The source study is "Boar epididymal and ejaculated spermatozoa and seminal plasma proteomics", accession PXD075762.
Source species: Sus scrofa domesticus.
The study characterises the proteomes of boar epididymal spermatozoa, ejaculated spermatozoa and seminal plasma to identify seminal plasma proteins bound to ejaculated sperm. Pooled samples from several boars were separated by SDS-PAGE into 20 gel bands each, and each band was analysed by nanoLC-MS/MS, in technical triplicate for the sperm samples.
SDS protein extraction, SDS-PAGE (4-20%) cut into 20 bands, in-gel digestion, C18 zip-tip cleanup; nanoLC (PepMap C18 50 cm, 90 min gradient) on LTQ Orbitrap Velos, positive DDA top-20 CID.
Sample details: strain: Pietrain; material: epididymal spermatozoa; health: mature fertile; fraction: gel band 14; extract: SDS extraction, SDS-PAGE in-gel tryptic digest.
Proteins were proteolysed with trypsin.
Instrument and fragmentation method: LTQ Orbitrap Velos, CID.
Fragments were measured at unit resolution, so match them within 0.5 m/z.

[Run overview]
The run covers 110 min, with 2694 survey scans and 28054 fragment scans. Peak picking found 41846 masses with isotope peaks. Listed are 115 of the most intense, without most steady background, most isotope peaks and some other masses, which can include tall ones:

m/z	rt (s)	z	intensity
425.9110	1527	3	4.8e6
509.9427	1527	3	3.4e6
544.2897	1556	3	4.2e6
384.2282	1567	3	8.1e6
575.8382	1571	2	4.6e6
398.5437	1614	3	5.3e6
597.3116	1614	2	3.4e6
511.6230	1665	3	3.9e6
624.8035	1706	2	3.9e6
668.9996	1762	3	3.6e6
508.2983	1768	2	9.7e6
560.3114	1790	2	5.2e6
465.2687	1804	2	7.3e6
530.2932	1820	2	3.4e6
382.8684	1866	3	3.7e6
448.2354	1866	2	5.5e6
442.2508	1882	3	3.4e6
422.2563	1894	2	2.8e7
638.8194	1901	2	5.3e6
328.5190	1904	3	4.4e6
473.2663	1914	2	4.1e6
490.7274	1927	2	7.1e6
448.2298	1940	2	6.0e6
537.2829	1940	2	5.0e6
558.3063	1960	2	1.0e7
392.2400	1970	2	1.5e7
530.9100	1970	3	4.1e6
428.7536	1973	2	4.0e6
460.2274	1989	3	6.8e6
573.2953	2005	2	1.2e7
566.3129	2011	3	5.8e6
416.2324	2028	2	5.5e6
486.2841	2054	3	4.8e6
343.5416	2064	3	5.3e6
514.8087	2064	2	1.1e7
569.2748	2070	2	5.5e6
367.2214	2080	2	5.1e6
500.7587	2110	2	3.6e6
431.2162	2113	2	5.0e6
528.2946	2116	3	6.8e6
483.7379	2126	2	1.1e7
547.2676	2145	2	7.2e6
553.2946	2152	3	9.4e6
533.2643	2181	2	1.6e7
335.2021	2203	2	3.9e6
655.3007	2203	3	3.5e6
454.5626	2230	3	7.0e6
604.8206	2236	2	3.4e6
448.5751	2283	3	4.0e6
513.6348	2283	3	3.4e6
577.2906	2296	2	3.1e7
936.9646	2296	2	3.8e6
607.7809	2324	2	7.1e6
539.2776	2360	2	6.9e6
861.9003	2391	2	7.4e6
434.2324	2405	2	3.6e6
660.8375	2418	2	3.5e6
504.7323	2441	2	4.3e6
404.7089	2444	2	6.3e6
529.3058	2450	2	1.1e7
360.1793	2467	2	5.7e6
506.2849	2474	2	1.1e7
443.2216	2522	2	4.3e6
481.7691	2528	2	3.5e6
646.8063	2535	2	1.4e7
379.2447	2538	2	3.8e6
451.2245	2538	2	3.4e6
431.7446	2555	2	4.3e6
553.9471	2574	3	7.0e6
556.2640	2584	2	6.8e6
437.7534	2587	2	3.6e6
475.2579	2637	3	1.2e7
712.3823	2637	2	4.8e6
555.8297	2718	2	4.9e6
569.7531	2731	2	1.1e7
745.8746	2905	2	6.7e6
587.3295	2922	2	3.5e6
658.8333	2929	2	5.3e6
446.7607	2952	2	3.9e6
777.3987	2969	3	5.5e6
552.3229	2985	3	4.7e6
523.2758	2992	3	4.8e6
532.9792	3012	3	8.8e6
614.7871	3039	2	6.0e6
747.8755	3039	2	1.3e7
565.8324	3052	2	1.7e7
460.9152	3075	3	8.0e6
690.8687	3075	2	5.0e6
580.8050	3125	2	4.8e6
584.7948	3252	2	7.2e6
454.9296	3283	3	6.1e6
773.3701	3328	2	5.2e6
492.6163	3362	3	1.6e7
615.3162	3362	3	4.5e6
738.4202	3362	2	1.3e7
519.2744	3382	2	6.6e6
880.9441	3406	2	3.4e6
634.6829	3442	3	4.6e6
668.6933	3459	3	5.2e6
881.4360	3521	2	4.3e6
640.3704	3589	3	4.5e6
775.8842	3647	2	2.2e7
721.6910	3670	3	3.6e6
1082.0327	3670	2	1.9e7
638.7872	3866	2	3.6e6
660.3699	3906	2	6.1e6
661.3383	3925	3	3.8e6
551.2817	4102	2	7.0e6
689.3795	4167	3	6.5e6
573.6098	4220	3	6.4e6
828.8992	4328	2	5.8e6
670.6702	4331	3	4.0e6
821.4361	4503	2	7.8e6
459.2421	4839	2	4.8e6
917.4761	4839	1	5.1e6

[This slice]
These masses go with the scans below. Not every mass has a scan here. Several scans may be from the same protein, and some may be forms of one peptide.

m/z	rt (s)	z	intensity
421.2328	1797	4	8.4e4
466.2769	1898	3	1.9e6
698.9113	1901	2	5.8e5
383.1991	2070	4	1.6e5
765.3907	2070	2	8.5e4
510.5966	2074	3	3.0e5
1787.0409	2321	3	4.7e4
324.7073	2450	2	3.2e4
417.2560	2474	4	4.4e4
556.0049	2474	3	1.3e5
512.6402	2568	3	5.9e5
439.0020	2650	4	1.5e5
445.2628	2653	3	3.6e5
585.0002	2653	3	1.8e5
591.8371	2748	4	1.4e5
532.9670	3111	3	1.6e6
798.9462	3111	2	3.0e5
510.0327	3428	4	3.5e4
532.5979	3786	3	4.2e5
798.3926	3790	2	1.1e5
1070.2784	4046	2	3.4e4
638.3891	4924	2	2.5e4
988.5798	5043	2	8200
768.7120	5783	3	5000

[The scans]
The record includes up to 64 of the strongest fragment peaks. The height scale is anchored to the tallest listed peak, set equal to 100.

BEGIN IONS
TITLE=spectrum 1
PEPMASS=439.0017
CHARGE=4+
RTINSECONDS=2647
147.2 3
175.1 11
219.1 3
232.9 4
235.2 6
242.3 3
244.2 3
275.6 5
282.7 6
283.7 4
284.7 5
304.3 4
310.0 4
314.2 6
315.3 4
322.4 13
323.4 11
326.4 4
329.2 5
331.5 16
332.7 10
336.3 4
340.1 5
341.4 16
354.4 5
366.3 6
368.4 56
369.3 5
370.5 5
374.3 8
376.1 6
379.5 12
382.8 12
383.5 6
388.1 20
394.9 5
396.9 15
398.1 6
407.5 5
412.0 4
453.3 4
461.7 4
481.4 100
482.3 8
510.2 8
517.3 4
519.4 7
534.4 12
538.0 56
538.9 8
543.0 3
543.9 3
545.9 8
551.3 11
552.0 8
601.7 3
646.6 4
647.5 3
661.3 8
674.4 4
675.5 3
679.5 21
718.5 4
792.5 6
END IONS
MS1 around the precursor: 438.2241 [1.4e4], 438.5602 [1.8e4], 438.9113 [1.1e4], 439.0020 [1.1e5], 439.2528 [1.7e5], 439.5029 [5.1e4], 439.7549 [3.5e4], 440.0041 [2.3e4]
Fragment matches:
y1 175.1
y6²⁺ 368.4
y8²⁺ 481.4
y9²⁺ 538.0
b3 336.3
b5 551.3
b6 679.5
b7 792.5
b7²⁺ 396.9
b5-NH3 534.4
b6-H2O 661.3
b7-H2O²⁺ 388.1
y2 or b6-H2O²⁺ 331.5
Top hit: TPHQSQLLIAGYLRR (prob. 99%)

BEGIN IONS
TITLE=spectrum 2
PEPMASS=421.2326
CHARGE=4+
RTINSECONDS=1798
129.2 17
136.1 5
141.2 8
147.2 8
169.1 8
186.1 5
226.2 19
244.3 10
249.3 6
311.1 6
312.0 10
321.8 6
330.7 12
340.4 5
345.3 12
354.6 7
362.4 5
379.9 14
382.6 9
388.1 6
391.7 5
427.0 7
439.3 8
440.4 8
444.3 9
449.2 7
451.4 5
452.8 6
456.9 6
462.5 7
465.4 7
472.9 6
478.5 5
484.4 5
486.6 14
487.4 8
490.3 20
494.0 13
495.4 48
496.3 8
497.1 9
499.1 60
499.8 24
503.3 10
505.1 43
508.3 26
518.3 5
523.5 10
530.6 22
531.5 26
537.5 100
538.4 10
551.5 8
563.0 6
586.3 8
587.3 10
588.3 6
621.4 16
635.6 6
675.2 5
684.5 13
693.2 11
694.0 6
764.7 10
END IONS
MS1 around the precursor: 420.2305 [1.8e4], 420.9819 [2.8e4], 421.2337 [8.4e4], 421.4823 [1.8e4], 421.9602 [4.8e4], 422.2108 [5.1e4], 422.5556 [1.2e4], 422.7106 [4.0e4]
Fragment matches:
y1 147.2
y2 244.3
y3 345.3
y4 508.3
y5 621.4
y6²⁺ 379.9
y8²⁺ 494.0
y10²⁺ 586.3
y12²⁺ 693.2
y13³⁺ 505.1
y14³⁺ 537.5
b2 169.1
b11²⁺ 587.3
y1-H2O 129.2
y2-H2O 226.2
y4-H2O 490.3
y13-H2O³⁺ 499.1
a2 141.2
immonium Y 136.1
Top hit: APQNVGKIDHLYTPK isolated at M+1 (prob. 99%)

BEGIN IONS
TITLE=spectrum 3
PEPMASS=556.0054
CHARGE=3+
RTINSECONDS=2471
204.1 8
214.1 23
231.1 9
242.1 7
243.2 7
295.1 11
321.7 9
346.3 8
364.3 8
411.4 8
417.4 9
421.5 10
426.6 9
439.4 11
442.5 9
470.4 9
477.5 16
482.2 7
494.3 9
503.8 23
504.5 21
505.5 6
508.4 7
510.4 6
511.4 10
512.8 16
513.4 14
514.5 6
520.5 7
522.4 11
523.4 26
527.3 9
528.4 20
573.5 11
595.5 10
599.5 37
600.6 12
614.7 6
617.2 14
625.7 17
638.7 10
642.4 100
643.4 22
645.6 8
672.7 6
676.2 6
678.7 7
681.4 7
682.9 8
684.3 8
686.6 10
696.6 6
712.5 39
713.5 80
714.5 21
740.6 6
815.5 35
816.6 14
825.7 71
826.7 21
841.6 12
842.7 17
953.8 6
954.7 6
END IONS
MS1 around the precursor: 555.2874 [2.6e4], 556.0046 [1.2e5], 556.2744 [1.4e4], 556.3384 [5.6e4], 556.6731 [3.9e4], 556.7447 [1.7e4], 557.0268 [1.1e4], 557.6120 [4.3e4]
Fragment matches:
y2 204.1
y6 642.4
y7 713.5
y8 841.6
y8²⁺ 421.5
y9 954.7
b4 470.4
b5 599.5
b6 712.5
b7 825.7
b8 953.8
b8²⁺ 477.5
b11²⁺ 625.7
y5-NH3 528.4
y4 or b11³⁺ 417.4
b5 isotope 600.6
y6 isotope 643.4
y7 isotope 714.5
b7 isotope 826.7
Top hit: IRVTEILKAPQNVGK (prob. 99%)

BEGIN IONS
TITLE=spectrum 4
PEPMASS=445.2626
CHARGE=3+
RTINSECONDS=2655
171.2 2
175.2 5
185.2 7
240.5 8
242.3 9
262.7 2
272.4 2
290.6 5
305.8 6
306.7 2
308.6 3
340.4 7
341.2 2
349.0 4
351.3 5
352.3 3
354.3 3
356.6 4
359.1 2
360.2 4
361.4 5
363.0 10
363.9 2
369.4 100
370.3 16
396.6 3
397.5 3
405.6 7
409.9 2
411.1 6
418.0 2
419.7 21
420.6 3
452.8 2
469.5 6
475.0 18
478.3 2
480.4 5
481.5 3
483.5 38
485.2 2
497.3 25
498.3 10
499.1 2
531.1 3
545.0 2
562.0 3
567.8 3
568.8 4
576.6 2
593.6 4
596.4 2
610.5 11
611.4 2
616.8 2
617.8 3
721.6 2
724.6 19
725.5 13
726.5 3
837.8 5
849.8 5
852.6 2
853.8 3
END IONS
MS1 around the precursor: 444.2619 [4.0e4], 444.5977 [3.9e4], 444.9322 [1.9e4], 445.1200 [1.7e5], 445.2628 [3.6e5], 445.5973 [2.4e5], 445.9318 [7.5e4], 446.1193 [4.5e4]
Fragment matches:
y1 175.2
y3 369.4
y5 610.5
y5²⁺ 305.8
b5 596.4
b6 724.6
b6²⁺ 363.0
b8²⁺ 483.5
y3-H2O 351.3
y7²⁺ or b7²⁺ 419.7
y4 or b4 497.3
y3 isotope 370.3
y5 isotope 611.4
Top hit: LVHFVQIQPPR (prob. 99%)

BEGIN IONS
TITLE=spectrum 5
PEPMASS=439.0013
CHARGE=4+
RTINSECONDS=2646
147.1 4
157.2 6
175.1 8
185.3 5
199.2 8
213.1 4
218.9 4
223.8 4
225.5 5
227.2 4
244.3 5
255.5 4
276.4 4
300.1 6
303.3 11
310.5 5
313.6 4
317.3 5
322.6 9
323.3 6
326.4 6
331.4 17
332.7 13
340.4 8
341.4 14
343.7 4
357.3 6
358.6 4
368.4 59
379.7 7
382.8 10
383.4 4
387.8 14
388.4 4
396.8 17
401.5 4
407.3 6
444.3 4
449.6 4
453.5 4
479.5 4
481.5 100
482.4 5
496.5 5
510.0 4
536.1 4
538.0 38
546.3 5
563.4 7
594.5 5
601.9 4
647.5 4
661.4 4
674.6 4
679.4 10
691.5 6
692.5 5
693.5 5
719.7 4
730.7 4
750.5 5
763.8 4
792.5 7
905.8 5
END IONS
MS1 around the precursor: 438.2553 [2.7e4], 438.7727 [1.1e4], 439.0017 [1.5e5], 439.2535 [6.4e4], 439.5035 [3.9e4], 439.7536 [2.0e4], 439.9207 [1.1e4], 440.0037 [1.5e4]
Same precursor as scan 1 and at about the same time. Shared peaks include that scan's b6, b7, b7²⁺, y1, y6²⁺, y8²⁺ and y9²⁺.
Fragment matches:
y1 175.1
y2 331.4
y5²⁺ 332.7
y6²⁺ 368.4
y8²⁺ 481.5
y9²⁺ 538.0
b2 199.2
b6 679.4
b6²⁺ 340.4
b7 792.5
b7²⁺ 396.8
b8²⁺ 453.5
b9²⁺ 510.0
b6-H2O 661.4
b7-H2O²⁺ 387.8
Top hit: TPHQSQLLIAGYLRR (prob. 99%)

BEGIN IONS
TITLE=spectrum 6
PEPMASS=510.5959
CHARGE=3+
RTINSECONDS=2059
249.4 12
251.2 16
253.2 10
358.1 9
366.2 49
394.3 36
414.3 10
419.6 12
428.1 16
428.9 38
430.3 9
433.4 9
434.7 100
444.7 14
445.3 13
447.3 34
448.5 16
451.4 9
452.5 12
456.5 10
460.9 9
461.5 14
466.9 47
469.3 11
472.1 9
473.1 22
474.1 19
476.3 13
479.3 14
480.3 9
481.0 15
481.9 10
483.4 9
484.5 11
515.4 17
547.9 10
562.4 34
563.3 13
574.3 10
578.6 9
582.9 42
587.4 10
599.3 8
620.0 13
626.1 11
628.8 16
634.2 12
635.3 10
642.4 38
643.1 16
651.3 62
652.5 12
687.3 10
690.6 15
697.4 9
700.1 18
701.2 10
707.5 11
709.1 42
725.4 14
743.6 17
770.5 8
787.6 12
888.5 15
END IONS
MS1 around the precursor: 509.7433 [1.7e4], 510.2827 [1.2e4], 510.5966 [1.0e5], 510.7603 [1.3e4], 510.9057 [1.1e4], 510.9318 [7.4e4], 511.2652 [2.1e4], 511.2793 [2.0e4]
Fragment matches:
y3 447.3
y4 562.4
y5 690.6
y6 787.6
y6²⁺ 394.3
y7 888.5
y9²⁺ 582.9
y10²⁺ 651.3
y10³⁺ 434.7
y11²⁺ 709.1
b3 366.2
b4 479.3
b5 642.4
y3-NH3 430.3
b6-H2O 725.4
a4 451.4
y4 isotope 563.3
Top hit: IDHLYTPKDWNK (prob. 99%)

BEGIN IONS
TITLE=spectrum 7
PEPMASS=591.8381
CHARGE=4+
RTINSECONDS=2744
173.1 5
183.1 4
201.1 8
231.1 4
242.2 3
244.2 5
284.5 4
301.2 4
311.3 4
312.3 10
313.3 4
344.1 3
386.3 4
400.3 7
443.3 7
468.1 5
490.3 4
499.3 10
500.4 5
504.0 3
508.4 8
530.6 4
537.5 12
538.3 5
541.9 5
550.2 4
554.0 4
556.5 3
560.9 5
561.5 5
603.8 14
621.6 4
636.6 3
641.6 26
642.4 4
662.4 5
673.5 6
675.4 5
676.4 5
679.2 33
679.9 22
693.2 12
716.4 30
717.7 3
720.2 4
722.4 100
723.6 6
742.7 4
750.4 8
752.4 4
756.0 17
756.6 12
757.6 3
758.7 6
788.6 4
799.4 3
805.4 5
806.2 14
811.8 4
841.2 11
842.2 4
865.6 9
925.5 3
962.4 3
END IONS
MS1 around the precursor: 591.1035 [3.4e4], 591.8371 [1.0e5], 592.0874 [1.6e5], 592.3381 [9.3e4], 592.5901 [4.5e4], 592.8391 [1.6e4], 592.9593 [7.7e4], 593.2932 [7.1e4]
Fragment matches:
y2 244.2
y4 508.4
y5 621.6
y12²⁺ 693.2
y14³⁺ 537.5
y15²⁺ 841.2
y16³⁺ 603.8
y17³⁺ 641.6
y18³⁺ 679.2
y19³⁺ 722.4
y20³⁺ 756.0
b2 201.1
b4 443.3
b5 556.5
y4-H2O 490.3
b3-H2O 312.3
Top hit: VTEILKAPQNVGKIDHLYTPK (prob. 99%)

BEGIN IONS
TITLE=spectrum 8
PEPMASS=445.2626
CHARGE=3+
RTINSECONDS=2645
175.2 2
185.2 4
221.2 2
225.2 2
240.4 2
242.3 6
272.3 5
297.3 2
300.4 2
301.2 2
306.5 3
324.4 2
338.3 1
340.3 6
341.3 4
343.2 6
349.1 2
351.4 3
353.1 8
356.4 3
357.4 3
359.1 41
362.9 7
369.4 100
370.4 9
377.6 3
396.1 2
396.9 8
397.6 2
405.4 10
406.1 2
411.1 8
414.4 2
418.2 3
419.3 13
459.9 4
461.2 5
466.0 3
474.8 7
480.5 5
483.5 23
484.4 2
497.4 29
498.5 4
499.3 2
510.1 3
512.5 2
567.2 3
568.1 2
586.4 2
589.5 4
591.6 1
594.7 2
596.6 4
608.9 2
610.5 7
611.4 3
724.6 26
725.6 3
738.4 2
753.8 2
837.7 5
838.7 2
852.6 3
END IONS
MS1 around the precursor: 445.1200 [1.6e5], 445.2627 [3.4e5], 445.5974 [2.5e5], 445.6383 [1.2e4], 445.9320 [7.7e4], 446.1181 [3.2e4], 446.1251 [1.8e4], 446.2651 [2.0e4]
Same precursor as scan 4 and at about the same time. The peaks in common include that scan's b5, b6, b6²⁺, b8²⁺, y3 and y5.
Fragment matches:
y2 272.3
y3 369.4
y5 610.5
b5 596.6
b6 724.6
b6²⁺ 362.9
b8²⁺ 483.5
b7-NH3²⁺ or y7-NH3²⁺ 411.1
y7²⁺ or b7²⁺ 419.3
y4 or b4 497.4
y3 isotope 370.4
y5 isotope 611.4
b6 isotope 725.6
Top hit: LVHFVQIQPPR (prob. 99%)

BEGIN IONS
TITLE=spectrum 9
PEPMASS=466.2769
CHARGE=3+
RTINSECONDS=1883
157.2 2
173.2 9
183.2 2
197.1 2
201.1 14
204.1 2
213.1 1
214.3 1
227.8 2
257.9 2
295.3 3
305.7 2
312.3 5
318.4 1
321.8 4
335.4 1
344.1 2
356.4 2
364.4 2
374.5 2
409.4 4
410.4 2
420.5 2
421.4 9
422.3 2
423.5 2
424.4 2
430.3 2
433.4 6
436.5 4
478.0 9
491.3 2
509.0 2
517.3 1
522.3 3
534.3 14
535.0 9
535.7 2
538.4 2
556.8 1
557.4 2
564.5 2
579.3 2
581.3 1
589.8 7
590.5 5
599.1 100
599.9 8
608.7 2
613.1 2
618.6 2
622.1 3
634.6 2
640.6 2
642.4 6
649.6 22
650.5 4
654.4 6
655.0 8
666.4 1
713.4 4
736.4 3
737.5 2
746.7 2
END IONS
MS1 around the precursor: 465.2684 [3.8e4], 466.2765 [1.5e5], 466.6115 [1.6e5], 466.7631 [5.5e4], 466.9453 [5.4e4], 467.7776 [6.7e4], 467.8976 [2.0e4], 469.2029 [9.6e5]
Against scan 3, this peptide measures about 269.19 Da lighter. The peaks in common include that scan's y6, y7 and y8²⁺. Shifted by that mass: scan 3's b4 to 201.1 (b2 here).
Fragment matches:
y6 642.4
y6²⁺ 321.8
y7 713.4
y8²⁺ 421.4
y9²⁺ 478.0
y10²⁺ 534.3
y11²⁺ 599.1
y12²⁺ 649.6
b2 201.1
a2 173.2
Top hit: VTEILKAPQNVGK (prob. 99%)

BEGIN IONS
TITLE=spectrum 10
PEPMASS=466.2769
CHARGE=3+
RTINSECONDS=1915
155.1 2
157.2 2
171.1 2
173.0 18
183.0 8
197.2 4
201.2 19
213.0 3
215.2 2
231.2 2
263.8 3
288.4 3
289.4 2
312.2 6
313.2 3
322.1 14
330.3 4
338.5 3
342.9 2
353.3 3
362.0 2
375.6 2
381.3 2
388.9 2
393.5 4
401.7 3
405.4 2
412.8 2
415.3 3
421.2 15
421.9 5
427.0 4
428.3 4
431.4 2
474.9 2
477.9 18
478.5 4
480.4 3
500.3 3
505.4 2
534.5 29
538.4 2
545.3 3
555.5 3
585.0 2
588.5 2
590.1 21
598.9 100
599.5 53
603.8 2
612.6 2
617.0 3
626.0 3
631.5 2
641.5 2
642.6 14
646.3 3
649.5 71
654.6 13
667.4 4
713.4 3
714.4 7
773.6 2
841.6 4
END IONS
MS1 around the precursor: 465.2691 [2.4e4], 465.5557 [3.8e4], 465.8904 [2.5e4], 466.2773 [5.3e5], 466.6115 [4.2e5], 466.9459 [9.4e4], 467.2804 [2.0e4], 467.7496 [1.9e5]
The same precursor as scan 9. Recurring here: scan 9's y6, y6²⁺, y7, y8²⁺, y9²⁺, y10²⁺, y11²⁺ and y12²⁺.
Fragment matches:
y5 545.3
y6 642.6
y6²⁺ 322.1
y7 713.4
y8 841.6
y8²⁺ 421.2
y9²⁺ 477.9
y10²⁺ 534.5
y11²⁺ 598.9
y12²⁺ 649.5
b2 201.2
b3 330.3
b6²⁺ 342.9
b8²⁺ 427.0
b12²⁺ 626.0
y11-H2O²⁺ 590.1
b3-H2O 312.2
a2 173.0
Top hit: VTEILKAPQNVGK (prob. 99%)

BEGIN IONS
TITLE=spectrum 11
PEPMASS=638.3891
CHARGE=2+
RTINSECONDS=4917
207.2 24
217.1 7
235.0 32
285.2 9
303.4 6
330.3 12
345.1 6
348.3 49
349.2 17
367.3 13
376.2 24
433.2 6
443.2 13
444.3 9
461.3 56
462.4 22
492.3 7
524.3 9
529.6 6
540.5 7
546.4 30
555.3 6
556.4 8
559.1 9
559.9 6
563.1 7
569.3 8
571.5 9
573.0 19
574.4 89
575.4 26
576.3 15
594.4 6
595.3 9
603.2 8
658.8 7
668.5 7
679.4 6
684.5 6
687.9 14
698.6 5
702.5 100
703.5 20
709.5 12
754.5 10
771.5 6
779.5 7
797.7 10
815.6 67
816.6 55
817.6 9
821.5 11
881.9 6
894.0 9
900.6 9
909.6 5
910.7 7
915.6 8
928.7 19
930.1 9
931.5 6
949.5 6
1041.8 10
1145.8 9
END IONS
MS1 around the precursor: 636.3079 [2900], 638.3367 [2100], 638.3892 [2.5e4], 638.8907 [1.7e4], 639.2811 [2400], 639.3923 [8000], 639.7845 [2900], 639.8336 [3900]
Fragment matches:
y5 574.4
y7 815.6
y8 928.7
b3 348.3
b6 702.5
y5-H2O 556.4
y8-H2O 910.7
b3-H2O 330.3
b4-H2O 443.2
b6-H2O 684.5
b9-NH3 1041.8
a4 433.2
y4 or b4 461.3
y5 isotope 575.4
b6 isotope 703.5
Top hit: EFALKIIDKAK (prob. 99%)

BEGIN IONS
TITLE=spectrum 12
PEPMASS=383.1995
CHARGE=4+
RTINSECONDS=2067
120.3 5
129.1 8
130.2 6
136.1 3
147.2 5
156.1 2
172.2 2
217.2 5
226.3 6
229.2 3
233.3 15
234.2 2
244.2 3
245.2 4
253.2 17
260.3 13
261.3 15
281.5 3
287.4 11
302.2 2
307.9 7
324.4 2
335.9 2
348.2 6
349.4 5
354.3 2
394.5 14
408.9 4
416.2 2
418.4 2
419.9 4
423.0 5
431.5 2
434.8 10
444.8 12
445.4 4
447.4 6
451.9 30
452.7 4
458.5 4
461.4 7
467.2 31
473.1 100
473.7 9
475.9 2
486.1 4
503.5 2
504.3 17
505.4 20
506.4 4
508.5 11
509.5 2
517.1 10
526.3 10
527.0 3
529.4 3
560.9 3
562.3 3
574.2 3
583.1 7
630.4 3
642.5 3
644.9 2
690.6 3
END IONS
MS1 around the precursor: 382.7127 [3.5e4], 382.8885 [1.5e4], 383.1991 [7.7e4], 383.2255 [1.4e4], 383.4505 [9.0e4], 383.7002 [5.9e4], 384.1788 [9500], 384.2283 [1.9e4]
The same neutral mass as scan 6, at another charge and at about the same time. Shared peaks include that scan's y3, y4, y6²⁺ and y10³⁺.
Fragment matches:
y1 147.2
y2 261.3
y3 447.4
y4 562.3
y6²⁺ 394.5
y7²⁺ 444.8
y8²⁺ 526.3
y10³⁺ 434.8
y11³⁺ 473.1
b2 229.2
y1-H2O 129.1
immonium Y 136.1
Top hit: IDHLYTPKDWNK (prob. 99%)

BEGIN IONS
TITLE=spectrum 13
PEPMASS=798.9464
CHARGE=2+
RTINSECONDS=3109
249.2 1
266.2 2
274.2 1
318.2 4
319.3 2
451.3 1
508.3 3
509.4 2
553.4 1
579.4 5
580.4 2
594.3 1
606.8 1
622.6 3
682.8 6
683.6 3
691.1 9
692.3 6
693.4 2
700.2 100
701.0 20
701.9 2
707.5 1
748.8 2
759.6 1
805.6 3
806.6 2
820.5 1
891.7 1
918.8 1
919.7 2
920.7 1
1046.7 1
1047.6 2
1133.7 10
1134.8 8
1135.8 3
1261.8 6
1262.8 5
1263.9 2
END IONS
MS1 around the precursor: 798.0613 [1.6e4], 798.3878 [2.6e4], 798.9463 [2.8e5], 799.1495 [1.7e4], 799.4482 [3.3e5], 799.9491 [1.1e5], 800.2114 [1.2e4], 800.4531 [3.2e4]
Fragment matches:
y4 508.3
y5 579.4
y7 805.6
y10 1133.7
y11 1261.8
y12²⁺ 700.2
y13²⁺ 748.8
y11-H2O²⁺ 622.6
y12-H2O²⁺ 691.1
b3-H2O 318.2
y5 isotope 580.4
y10 isotope 1134.8
y11 isotope 1262.8
Top hit: TPHQSQLLIAGYLR (prob. 99%)

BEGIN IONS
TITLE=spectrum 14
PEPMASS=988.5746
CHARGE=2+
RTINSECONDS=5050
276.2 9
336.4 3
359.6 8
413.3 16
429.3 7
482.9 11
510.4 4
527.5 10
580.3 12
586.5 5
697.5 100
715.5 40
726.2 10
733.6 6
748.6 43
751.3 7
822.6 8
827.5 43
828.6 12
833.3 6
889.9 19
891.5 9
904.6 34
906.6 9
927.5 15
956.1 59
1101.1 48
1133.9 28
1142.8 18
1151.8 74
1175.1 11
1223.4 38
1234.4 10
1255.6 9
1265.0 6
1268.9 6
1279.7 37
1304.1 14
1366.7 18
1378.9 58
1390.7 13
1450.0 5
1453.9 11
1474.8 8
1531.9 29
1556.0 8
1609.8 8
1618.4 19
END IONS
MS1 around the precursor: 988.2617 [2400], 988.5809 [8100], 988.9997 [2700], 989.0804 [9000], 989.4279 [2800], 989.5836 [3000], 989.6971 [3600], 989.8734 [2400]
Fragment matches:
y5 586.5
y6 715.5
y7 828.6
y10 1151.8
y11 1279.7
y12 1378.9
y13 1450.0
b5 527.5
b7 697.5
b13 1390.7
b5-NH3 510.4
b6-H2O 580.3
b9-H2O 904.6
Top hit: AVQVEAVQPLLLENLALR (prob. 90%)

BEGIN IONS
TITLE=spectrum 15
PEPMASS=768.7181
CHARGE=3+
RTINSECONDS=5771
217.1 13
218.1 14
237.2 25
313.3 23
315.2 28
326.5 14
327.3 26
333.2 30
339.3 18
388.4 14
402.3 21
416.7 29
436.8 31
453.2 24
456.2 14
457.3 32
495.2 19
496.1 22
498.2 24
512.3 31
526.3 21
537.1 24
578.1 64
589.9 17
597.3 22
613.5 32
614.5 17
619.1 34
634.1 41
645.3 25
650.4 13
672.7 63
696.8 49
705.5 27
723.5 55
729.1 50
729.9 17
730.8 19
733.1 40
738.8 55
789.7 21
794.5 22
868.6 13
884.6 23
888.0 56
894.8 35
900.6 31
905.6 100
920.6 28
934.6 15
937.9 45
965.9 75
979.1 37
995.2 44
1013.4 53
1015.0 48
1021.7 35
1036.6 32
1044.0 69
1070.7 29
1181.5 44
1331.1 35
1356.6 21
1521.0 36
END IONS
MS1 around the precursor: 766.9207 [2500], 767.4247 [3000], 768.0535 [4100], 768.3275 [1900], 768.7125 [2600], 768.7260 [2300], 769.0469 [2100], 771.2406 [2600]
Fragment matches: nothing assigned
Top hit: none found

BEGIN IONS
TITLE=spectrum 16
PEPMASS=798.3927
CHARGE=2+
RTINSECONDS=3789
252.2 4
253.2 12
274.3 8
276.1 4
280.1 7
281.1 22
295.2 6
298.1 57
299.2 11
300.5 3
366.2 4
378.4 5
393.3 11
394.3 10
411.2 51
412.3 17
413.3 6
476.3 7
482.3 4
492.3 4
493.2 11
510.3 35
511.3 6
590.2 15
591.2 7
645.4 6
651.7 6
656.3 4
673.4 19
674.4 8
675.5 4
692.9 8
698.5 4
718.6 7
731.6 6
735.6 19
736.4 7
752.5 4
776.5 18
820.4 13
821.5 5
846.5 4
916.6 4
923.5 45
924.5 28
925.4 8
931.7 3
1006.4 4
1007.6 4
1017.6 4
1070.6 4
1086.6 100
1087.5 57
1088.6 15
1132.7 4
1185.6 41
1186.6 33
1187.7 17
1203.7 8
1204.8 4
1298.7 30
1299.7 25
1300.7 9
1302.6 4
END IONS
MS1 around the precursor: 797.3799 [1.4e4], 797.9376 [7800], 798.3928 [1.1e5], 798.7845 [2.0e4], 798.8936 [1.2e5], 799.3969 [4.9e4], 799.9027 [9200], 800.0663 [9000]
Fragment matches:
y2 276.1
y4 476.3
y5 590.2
y6 776.5
y7 923.5
y8 1086.6
y9 1185.6
y10 1298.7
y11²⁺ 718.6
b2 298.1
b3 411.2
b4 510.3
b5 673.4
b6 820.4
b7 1006.4
b2-H2O 280.1
b2-NH3 281.1
b3-H2O 393.3
b4-H2O 492.3
b5-NH3 656.3
b10-H2O 1302.6
a4 482.3
a5 645.4
b3 isotope 412.3
b4 isotope 511.3
y5 isotope 591.2
b5 isotope 674.4
b6 isotope 821.5
y7 isotope 924.5
y8 isotope 1087.5
y9 isotope 1186.6
y10 isotope 1299.7
Top hit: C(cam)HLVYFWNSLTR (prob. 99%)

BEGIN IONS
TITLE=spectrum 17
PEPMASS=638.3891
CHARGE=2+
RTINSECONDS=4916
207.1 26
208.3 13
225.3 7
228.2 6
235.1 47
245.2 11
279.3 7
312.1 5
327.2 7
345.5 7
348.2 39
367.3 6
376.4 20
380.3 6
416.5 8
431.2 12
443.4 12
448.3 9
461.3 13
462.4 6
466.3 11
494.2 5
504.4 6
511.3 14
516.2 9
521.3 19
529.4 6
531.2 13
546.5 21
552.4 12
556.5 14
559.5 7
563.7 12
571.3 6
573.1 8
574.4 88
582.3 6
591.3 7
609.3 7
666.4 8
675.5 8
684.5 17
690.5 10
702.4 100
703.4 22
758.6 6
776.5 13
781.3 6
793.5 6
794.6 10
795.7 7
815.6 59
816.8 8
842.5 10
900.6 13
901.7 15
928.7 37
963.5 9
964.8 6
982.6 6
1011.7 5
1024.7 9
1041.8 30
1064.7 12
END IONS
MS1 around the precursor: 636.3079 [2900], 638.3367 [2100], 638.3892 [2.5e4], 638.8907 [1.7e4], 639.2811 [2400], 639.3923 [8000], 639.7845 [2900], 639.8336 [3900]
Same precursor as scan 11 and at about the same time. Shared peaks include scan 11's b3, b6, y5, y7 and y8.
Fragment matches:
y5 574.4
y7 815.6
y8 928.7
b3 348.2
b6 702.4
y9-NH3 982.6
b5-H2O 571.3
b6-H2O 684.5
b4 or y4 461.3
b6 isotope 703.4
Top hit: EFALKIIDKAK (prob. 50%)

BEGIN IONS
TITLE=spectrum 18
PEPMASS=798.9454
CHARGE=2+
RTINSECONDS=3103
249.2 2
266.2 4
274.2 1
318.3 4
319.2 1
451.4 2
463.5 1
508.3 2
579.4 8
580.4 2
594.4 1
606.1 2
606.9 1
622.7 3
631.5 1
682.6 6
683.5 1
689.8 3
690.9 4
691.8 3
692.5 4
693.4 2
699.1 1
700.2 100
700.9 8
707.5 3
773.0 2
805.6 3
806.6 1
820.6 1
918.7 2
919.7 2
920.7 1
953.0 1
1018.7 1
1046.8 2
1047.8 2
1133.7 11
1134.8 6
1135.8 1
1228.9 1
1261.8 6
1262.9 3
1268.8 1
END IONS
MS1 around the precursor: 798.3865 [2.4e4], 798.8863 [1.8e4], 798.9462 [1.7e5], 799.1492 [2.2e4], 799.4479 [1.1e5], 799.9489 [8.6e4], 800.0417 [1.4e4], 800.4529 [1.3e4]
The same precursor as scan 13 and at about the same time. The peaks in common include scan 13's y4, y5, y7, y10, y11 and y12²⁺.
Fragment matches:
y3 451.4
y4 508.3
y5 579.4
y6 692.5
y7 805.6
y8 918.7
y9 1046.8
y10 1133.7
y11 1261.8
y12²⁺ 700.2
b9 1018.7
b3-H2O 318.3
y5 isotope 580.4
y6 isotope 693.4
y7 isotope 806.6
y9 isotope 1047.8
y10 isotope 1134.8
y11 isotope 1262.9
Top hit: TPHQSQLLIAGYLR (prob. 99%)

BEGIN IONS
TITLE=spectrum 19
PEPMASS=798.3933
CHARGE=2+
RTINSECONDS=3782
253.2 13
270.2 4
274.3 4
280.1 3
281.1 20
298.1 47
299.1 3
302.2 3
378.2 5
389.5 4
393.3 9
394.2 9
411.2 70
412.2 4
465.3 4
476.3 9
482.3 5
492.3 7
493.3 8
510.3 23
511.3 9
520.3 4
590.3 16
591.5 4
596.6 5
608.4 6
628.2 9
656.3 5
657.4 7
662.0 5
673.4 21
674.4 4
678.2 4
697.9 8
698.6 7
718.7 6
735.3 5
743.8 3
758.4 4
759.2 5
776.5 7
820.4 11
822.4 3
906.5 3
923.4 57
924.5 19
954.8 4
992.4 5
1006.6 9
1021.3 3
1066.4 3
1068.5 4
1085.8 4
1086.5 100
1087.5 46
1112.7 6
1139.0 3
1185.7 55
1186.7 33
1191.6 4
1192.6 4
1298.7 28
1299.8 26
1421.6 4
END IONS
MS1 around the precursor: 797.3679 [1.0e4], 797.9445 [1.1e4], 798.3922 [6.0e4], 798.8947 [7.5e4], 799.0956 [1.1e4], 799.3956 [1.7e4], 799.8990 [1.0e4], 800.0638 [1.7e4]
Same precursor as scan 16 and at about the same time. Recurring here: scan 16's b7, y4, y5, y6, y7, y8, y9 and y10.
Fragment matches:
y4 476.3
y5 590.3
y6 776.5
y7 923.4
y8 1086.5
y9 1185.7
y10 1298.7
b2 298.1
b3 411.2
b4 510.3
b5 673.4
b6 820.4
b7 1006.6
b11 1421.6
y6-H2O 758.4
y7-NH3 906.5
y8-H2O 1068.5
b2-H2O 280.1
b2-NH3 281.1
b3-H2O 393.3
b3-NH3 394.2
b4-H2O 492.3
b5-NH3 656.3
a2 270.2
a4 482.3
b3 isotope 412.2
b4 isotope 511.3
y5 isotope 591.5
b5 isotope 674.4
y7 isotope 924.5
y8 isotope 1087.5
y9 isotope 1186.7
y10 isotope 1299.8
Top hit: C(cam)HLVYFWNSLTR (prob. 99%)

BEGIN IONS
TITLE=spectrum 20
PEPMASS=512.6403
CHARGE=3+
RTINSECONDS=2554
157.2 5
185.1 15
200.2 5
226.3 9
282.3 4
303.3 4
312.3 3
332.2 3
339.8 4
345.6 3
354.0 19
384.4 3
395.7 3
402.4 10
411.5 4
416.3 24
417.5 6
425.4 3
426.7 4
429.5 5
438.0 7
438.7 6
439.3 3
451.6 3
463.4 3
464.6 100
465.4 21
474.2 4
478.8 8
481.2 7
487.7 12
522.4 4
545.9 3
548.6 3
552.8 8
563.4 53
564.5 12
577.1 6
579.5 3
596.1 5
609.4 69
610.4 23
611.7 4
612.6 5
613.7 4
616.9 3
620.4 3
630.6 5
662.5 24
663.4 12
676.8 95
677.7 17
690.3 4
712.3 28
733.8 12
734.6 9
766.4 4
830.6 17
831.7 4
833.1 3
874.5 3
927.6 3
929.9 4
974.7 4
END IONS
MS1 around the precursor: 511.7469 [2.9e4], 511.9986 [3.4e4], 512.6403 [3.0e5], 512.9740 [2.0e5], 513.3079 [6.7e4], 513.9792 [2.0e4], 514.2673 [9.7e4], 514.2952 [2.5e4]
Fragment matches:
y2 303.3
y3 416.3
y4 563.4
y5 662.5
y7 830.6
y8 927.6
y8²⁺ 464.6
y10²⁺ 577.1
y12²⁺ 676.8
y13²⁺ 712.3
b2 185.1
b4 384.4
b6 609.4
b7²⁺ 354.0
b8²⁺ 402.4
b9 874.5
b9²⁺ 438.0
b10²⁺ 487.7
b5-H2O 463.4
y3 isotope 417.5
y4 isotope 564.5
b6 isotope 610.4
y5 isotope 663.4
y7 isotope 831.7
Top hit: LAAKPQPPAVFLQR (prob. 99%)

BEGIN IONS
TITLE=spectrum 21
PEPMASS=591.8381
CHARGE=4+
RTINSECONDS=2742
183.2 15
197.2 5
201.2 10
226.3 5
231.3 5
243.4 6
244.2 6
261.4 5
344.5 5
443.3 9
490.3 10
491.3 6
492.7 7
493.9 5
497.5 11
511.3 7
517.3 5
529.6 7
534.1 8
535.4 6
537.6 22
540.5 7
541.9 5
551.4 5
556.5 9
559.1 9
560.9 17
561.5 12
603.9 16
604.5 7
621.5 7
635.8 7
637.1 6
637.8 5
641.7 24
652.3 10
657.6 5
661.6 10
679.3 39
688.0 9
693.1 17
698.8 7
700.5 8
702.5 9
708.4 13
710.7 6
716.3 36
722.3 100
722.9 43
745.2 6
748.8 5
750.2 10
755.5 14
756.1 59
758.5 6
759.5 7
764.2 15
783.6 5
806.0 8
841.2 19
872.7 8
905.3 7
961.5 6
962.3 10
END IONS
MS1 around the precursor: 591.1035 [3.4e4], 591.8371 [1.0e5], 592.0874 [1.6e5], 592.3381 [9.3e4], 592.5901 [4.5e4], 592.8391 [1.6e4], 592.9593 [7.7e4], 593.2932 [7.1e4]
The same precursor as scan 7 and at about the same time. The peaks in common include that scan's y12²⁺, y14³⁺, y15²⁺, y16³⁺, y17³⁺, y18³⁺, y19³⁺ and y20³⁺.
Fragment matches:
y5 621.5
y6 758.5
y12²⁺ 693.1
y14³⁺ 537.6
y15²⁺ 841.2
y16²⁺ 905.3
y16³⁺ 603.9
y17²⁺ 961.5
y17³⁺ 641.7
y18³⁺ 679.3
y19³⁺ 722.3
y20³⁺ 756.1
b2 201.2
b4 443.3
b5 556.5
b7 755.5
b16²⁺ 872.7
y2-H2O 226.3
y4-H2O 490.3
y19-H2O³⁺ 716.3
b2-H2O 183.2
Top hit: VTEILKAPQNVGKIDHLYTPK (prob. 99%)

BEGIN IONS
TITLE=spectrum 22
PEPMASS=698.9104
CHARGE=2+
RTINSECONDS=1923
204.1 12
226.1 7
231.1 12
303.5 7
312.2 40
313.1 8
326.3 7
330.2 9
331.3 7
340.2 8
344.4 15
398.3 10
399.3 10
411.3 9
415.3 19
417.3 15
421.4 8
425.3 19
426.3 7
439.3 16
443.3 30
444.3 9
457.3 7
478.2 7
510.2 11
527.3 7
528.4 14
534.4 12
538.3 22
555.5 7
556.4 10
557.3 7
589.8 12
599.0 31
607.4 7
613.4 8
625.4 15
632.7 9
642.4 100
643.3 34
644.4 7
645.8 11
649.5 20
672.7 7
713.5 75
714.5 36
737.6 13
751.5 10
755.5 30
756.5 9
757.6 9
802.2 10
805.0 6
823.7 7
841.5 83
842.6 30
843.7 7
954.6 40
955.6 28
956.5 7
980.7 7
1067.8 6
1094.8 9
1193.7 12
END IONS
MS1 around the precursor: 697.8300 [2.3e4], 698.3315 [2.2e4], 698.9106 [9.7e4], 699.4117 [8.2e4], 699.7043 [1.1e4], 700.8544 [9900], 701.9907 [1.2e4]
Same neutral mass as scan 9, at another charge. Shared peaks include scan 9's y6, y7, y8²⁺, y10²⁺, y11²⁺ and y12²⁺.
Fragment matches:
y2 204.1
y4 417.3
y6 642.4
y7 713.5
y8 841.5
y8²⁺ 421.4
y9 954.6
y10 1067.8
y10²⁺ 534.4
y11²⁺ 599.0
y12²⁺ 649.5
b3 330.2
b4 443.3
b5 556.4
b7 755.5
b9 980.7
b10 1094.8
b11 1193.7
y4-H2O 399.3
y5-H2O 527.3
b3-H2O 312.2
b4-H2O 425.3
b5-H2O 538.3
b7-H2O 737.6
a4 415.3
a5 528.4
b4 isotope 444.3
y6 isotope 643.3
y7 isotope 714.5
b7 isotope 756.5
y8 isotope 842.6
y9 isotope 955.6
Top hit: VTEILKAPQNVGK (prob. 99%)

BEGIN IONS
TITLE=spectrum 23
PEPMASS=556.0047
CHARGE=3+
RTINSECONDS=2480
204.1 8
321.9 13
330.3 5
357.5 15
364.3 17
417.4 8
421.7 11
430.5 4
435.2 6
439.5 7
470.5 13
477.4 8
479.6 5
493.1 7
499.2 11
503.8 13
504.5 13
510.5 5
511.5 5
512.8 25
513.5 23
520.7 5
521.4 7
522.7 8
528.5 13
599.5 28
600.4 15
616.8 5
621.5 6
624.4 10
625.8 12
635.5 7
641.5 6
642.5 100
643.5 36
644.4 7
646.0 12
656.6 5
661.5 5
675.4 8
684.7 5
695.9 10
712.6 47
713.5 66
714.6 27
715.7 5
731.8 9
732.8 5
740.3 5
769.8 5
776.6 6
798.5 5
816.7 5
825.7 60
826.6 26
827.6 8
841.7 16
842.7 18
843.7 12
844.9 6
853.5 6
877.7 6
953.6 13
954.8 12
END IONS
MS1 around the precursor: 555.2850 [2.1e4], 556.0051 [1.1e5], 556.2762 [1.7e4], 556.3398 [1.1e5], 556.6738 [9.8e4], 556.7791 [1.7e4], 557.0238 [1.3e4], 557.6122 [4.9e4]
Same precursor as scan 3 and at about the same time. Shared peaks include that scan's b7, b8, b8²⁺, b11²⁺, y6, y7, y8 and y8²⁺.
Fragment matches:
y4 417.4
y6 642.5
y6²⁺ 321.9
y7 713.5
y7²⁺ 357.5
y8 841.7
y8²⁺ 421.7
b4 470.5
b5 599.5
b6 712.6
b7 825.7
b8 953.6
b8²⁺ 477.4
b11²⁺ 625.8
y6-H2O 624.4
b5 isotope 600.4
y6 isotope 643.5
y7 isotope 714.6
b7 isotope 826.6
Top hit: IRVTEILKAPQNVGK (prob. 99%)

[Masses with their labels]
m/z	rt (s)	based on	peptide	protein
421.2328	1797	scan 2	APQNVGKIDHLYTPK isolated at M+1	NTR domain-containing protein (A0A8D1C775)
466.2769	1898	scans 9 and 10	VTEILKAPQNVGK	NTR domain-containing protein (A0A8D1C775)
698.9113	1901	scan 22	VTEILKAPQNVGK	NTR domain-containing protein (A0A8D1C775)
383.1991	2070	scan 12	IDHLYTPKDWNK	NTR domain-containing protein (A0A8D1C775)
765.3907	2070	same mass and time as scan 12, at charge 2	IDHLYTPKDWNK	NTR domain-containing protein (A0A8D1C775)
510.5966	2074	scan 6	IDHLYTPKDWNK	NTR domain-containing protein (A0A8D1C775)
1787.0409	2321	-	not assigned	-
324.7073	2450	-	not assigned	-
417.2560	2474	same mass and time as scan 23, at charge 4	IRVTEILKAPQNVGK	NTR domain-containing protein (A0A8D1C775)
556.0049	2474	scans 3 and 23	IRVTEILKAPQNVGK	NTR domain-containing protein (A0A8D1C775)
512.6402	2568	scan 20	LAAKPQPPAVFLQR	Domain of unknown function with conserved HDNR motif domain-containing protein (A0A8D0X4U8)
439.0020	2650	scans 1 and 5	TPHQSQLLIAGYLRR	NTR domain-containing protein (A0A8D1C775)
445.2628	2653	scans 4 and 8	LVHFVQIQPPR	Domain of unknown function with conserved HDNR motif domain-containing protein (A0A8D0X4U8)
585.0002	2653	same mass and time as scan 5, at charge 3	TPHQSQLLIAGYLRR	NTR domain-containing protein (A0A8D1C775)
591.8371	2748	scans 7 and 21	VTEILKAPQNVGKIDHLYTPK	NTR domain-containing protein (A0A8D1C775)
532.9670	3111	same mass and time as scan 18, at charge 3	TPHQSQLLIAGYLR	NTR domain-containing protein (A0A8D1C775)
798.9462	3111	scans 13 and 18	TPHQSQLLIAGYLR	NTR domain-containing protein (A0A8D1C775)
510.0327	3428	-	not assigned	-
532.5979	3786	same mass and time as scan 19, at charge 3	C(cam)HLVYFWNSLTR	NTR domain-containing protein (A0A8D1C775)
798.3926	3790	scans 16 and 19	C(cam)HLVYFWNSLTR	NTR domain-containing protein (A0A8D1C775)
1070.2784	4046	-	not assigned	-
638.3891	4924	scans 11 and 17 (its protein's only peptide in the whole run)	EFALKIIDKAK	DCLK2 (rests on one peptide)
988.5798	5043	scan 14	AVQVEAVQPLLLENLALR	RANGRF
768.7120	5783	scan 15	not assigned	-

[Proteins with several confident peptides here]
- Scans 1, 2, 3, 5, 6, 7, 9, 10, 12, 13, 16, 18, 19, 21, 22 and 23: 8 peptides of NTR domain-containing protein (LOC110261265, A0A8D1C775). These scans cover residues 143-169, 176-190 and 198-209 of its 302 residues.
- Scans 4, 8 and 20: 2 peptides of Domain of unknown function with conserved HDNR motif domain-containing protein (A0A8D0X4U8). These scans cover residues 32-45 and 127-137 of its 204 residues.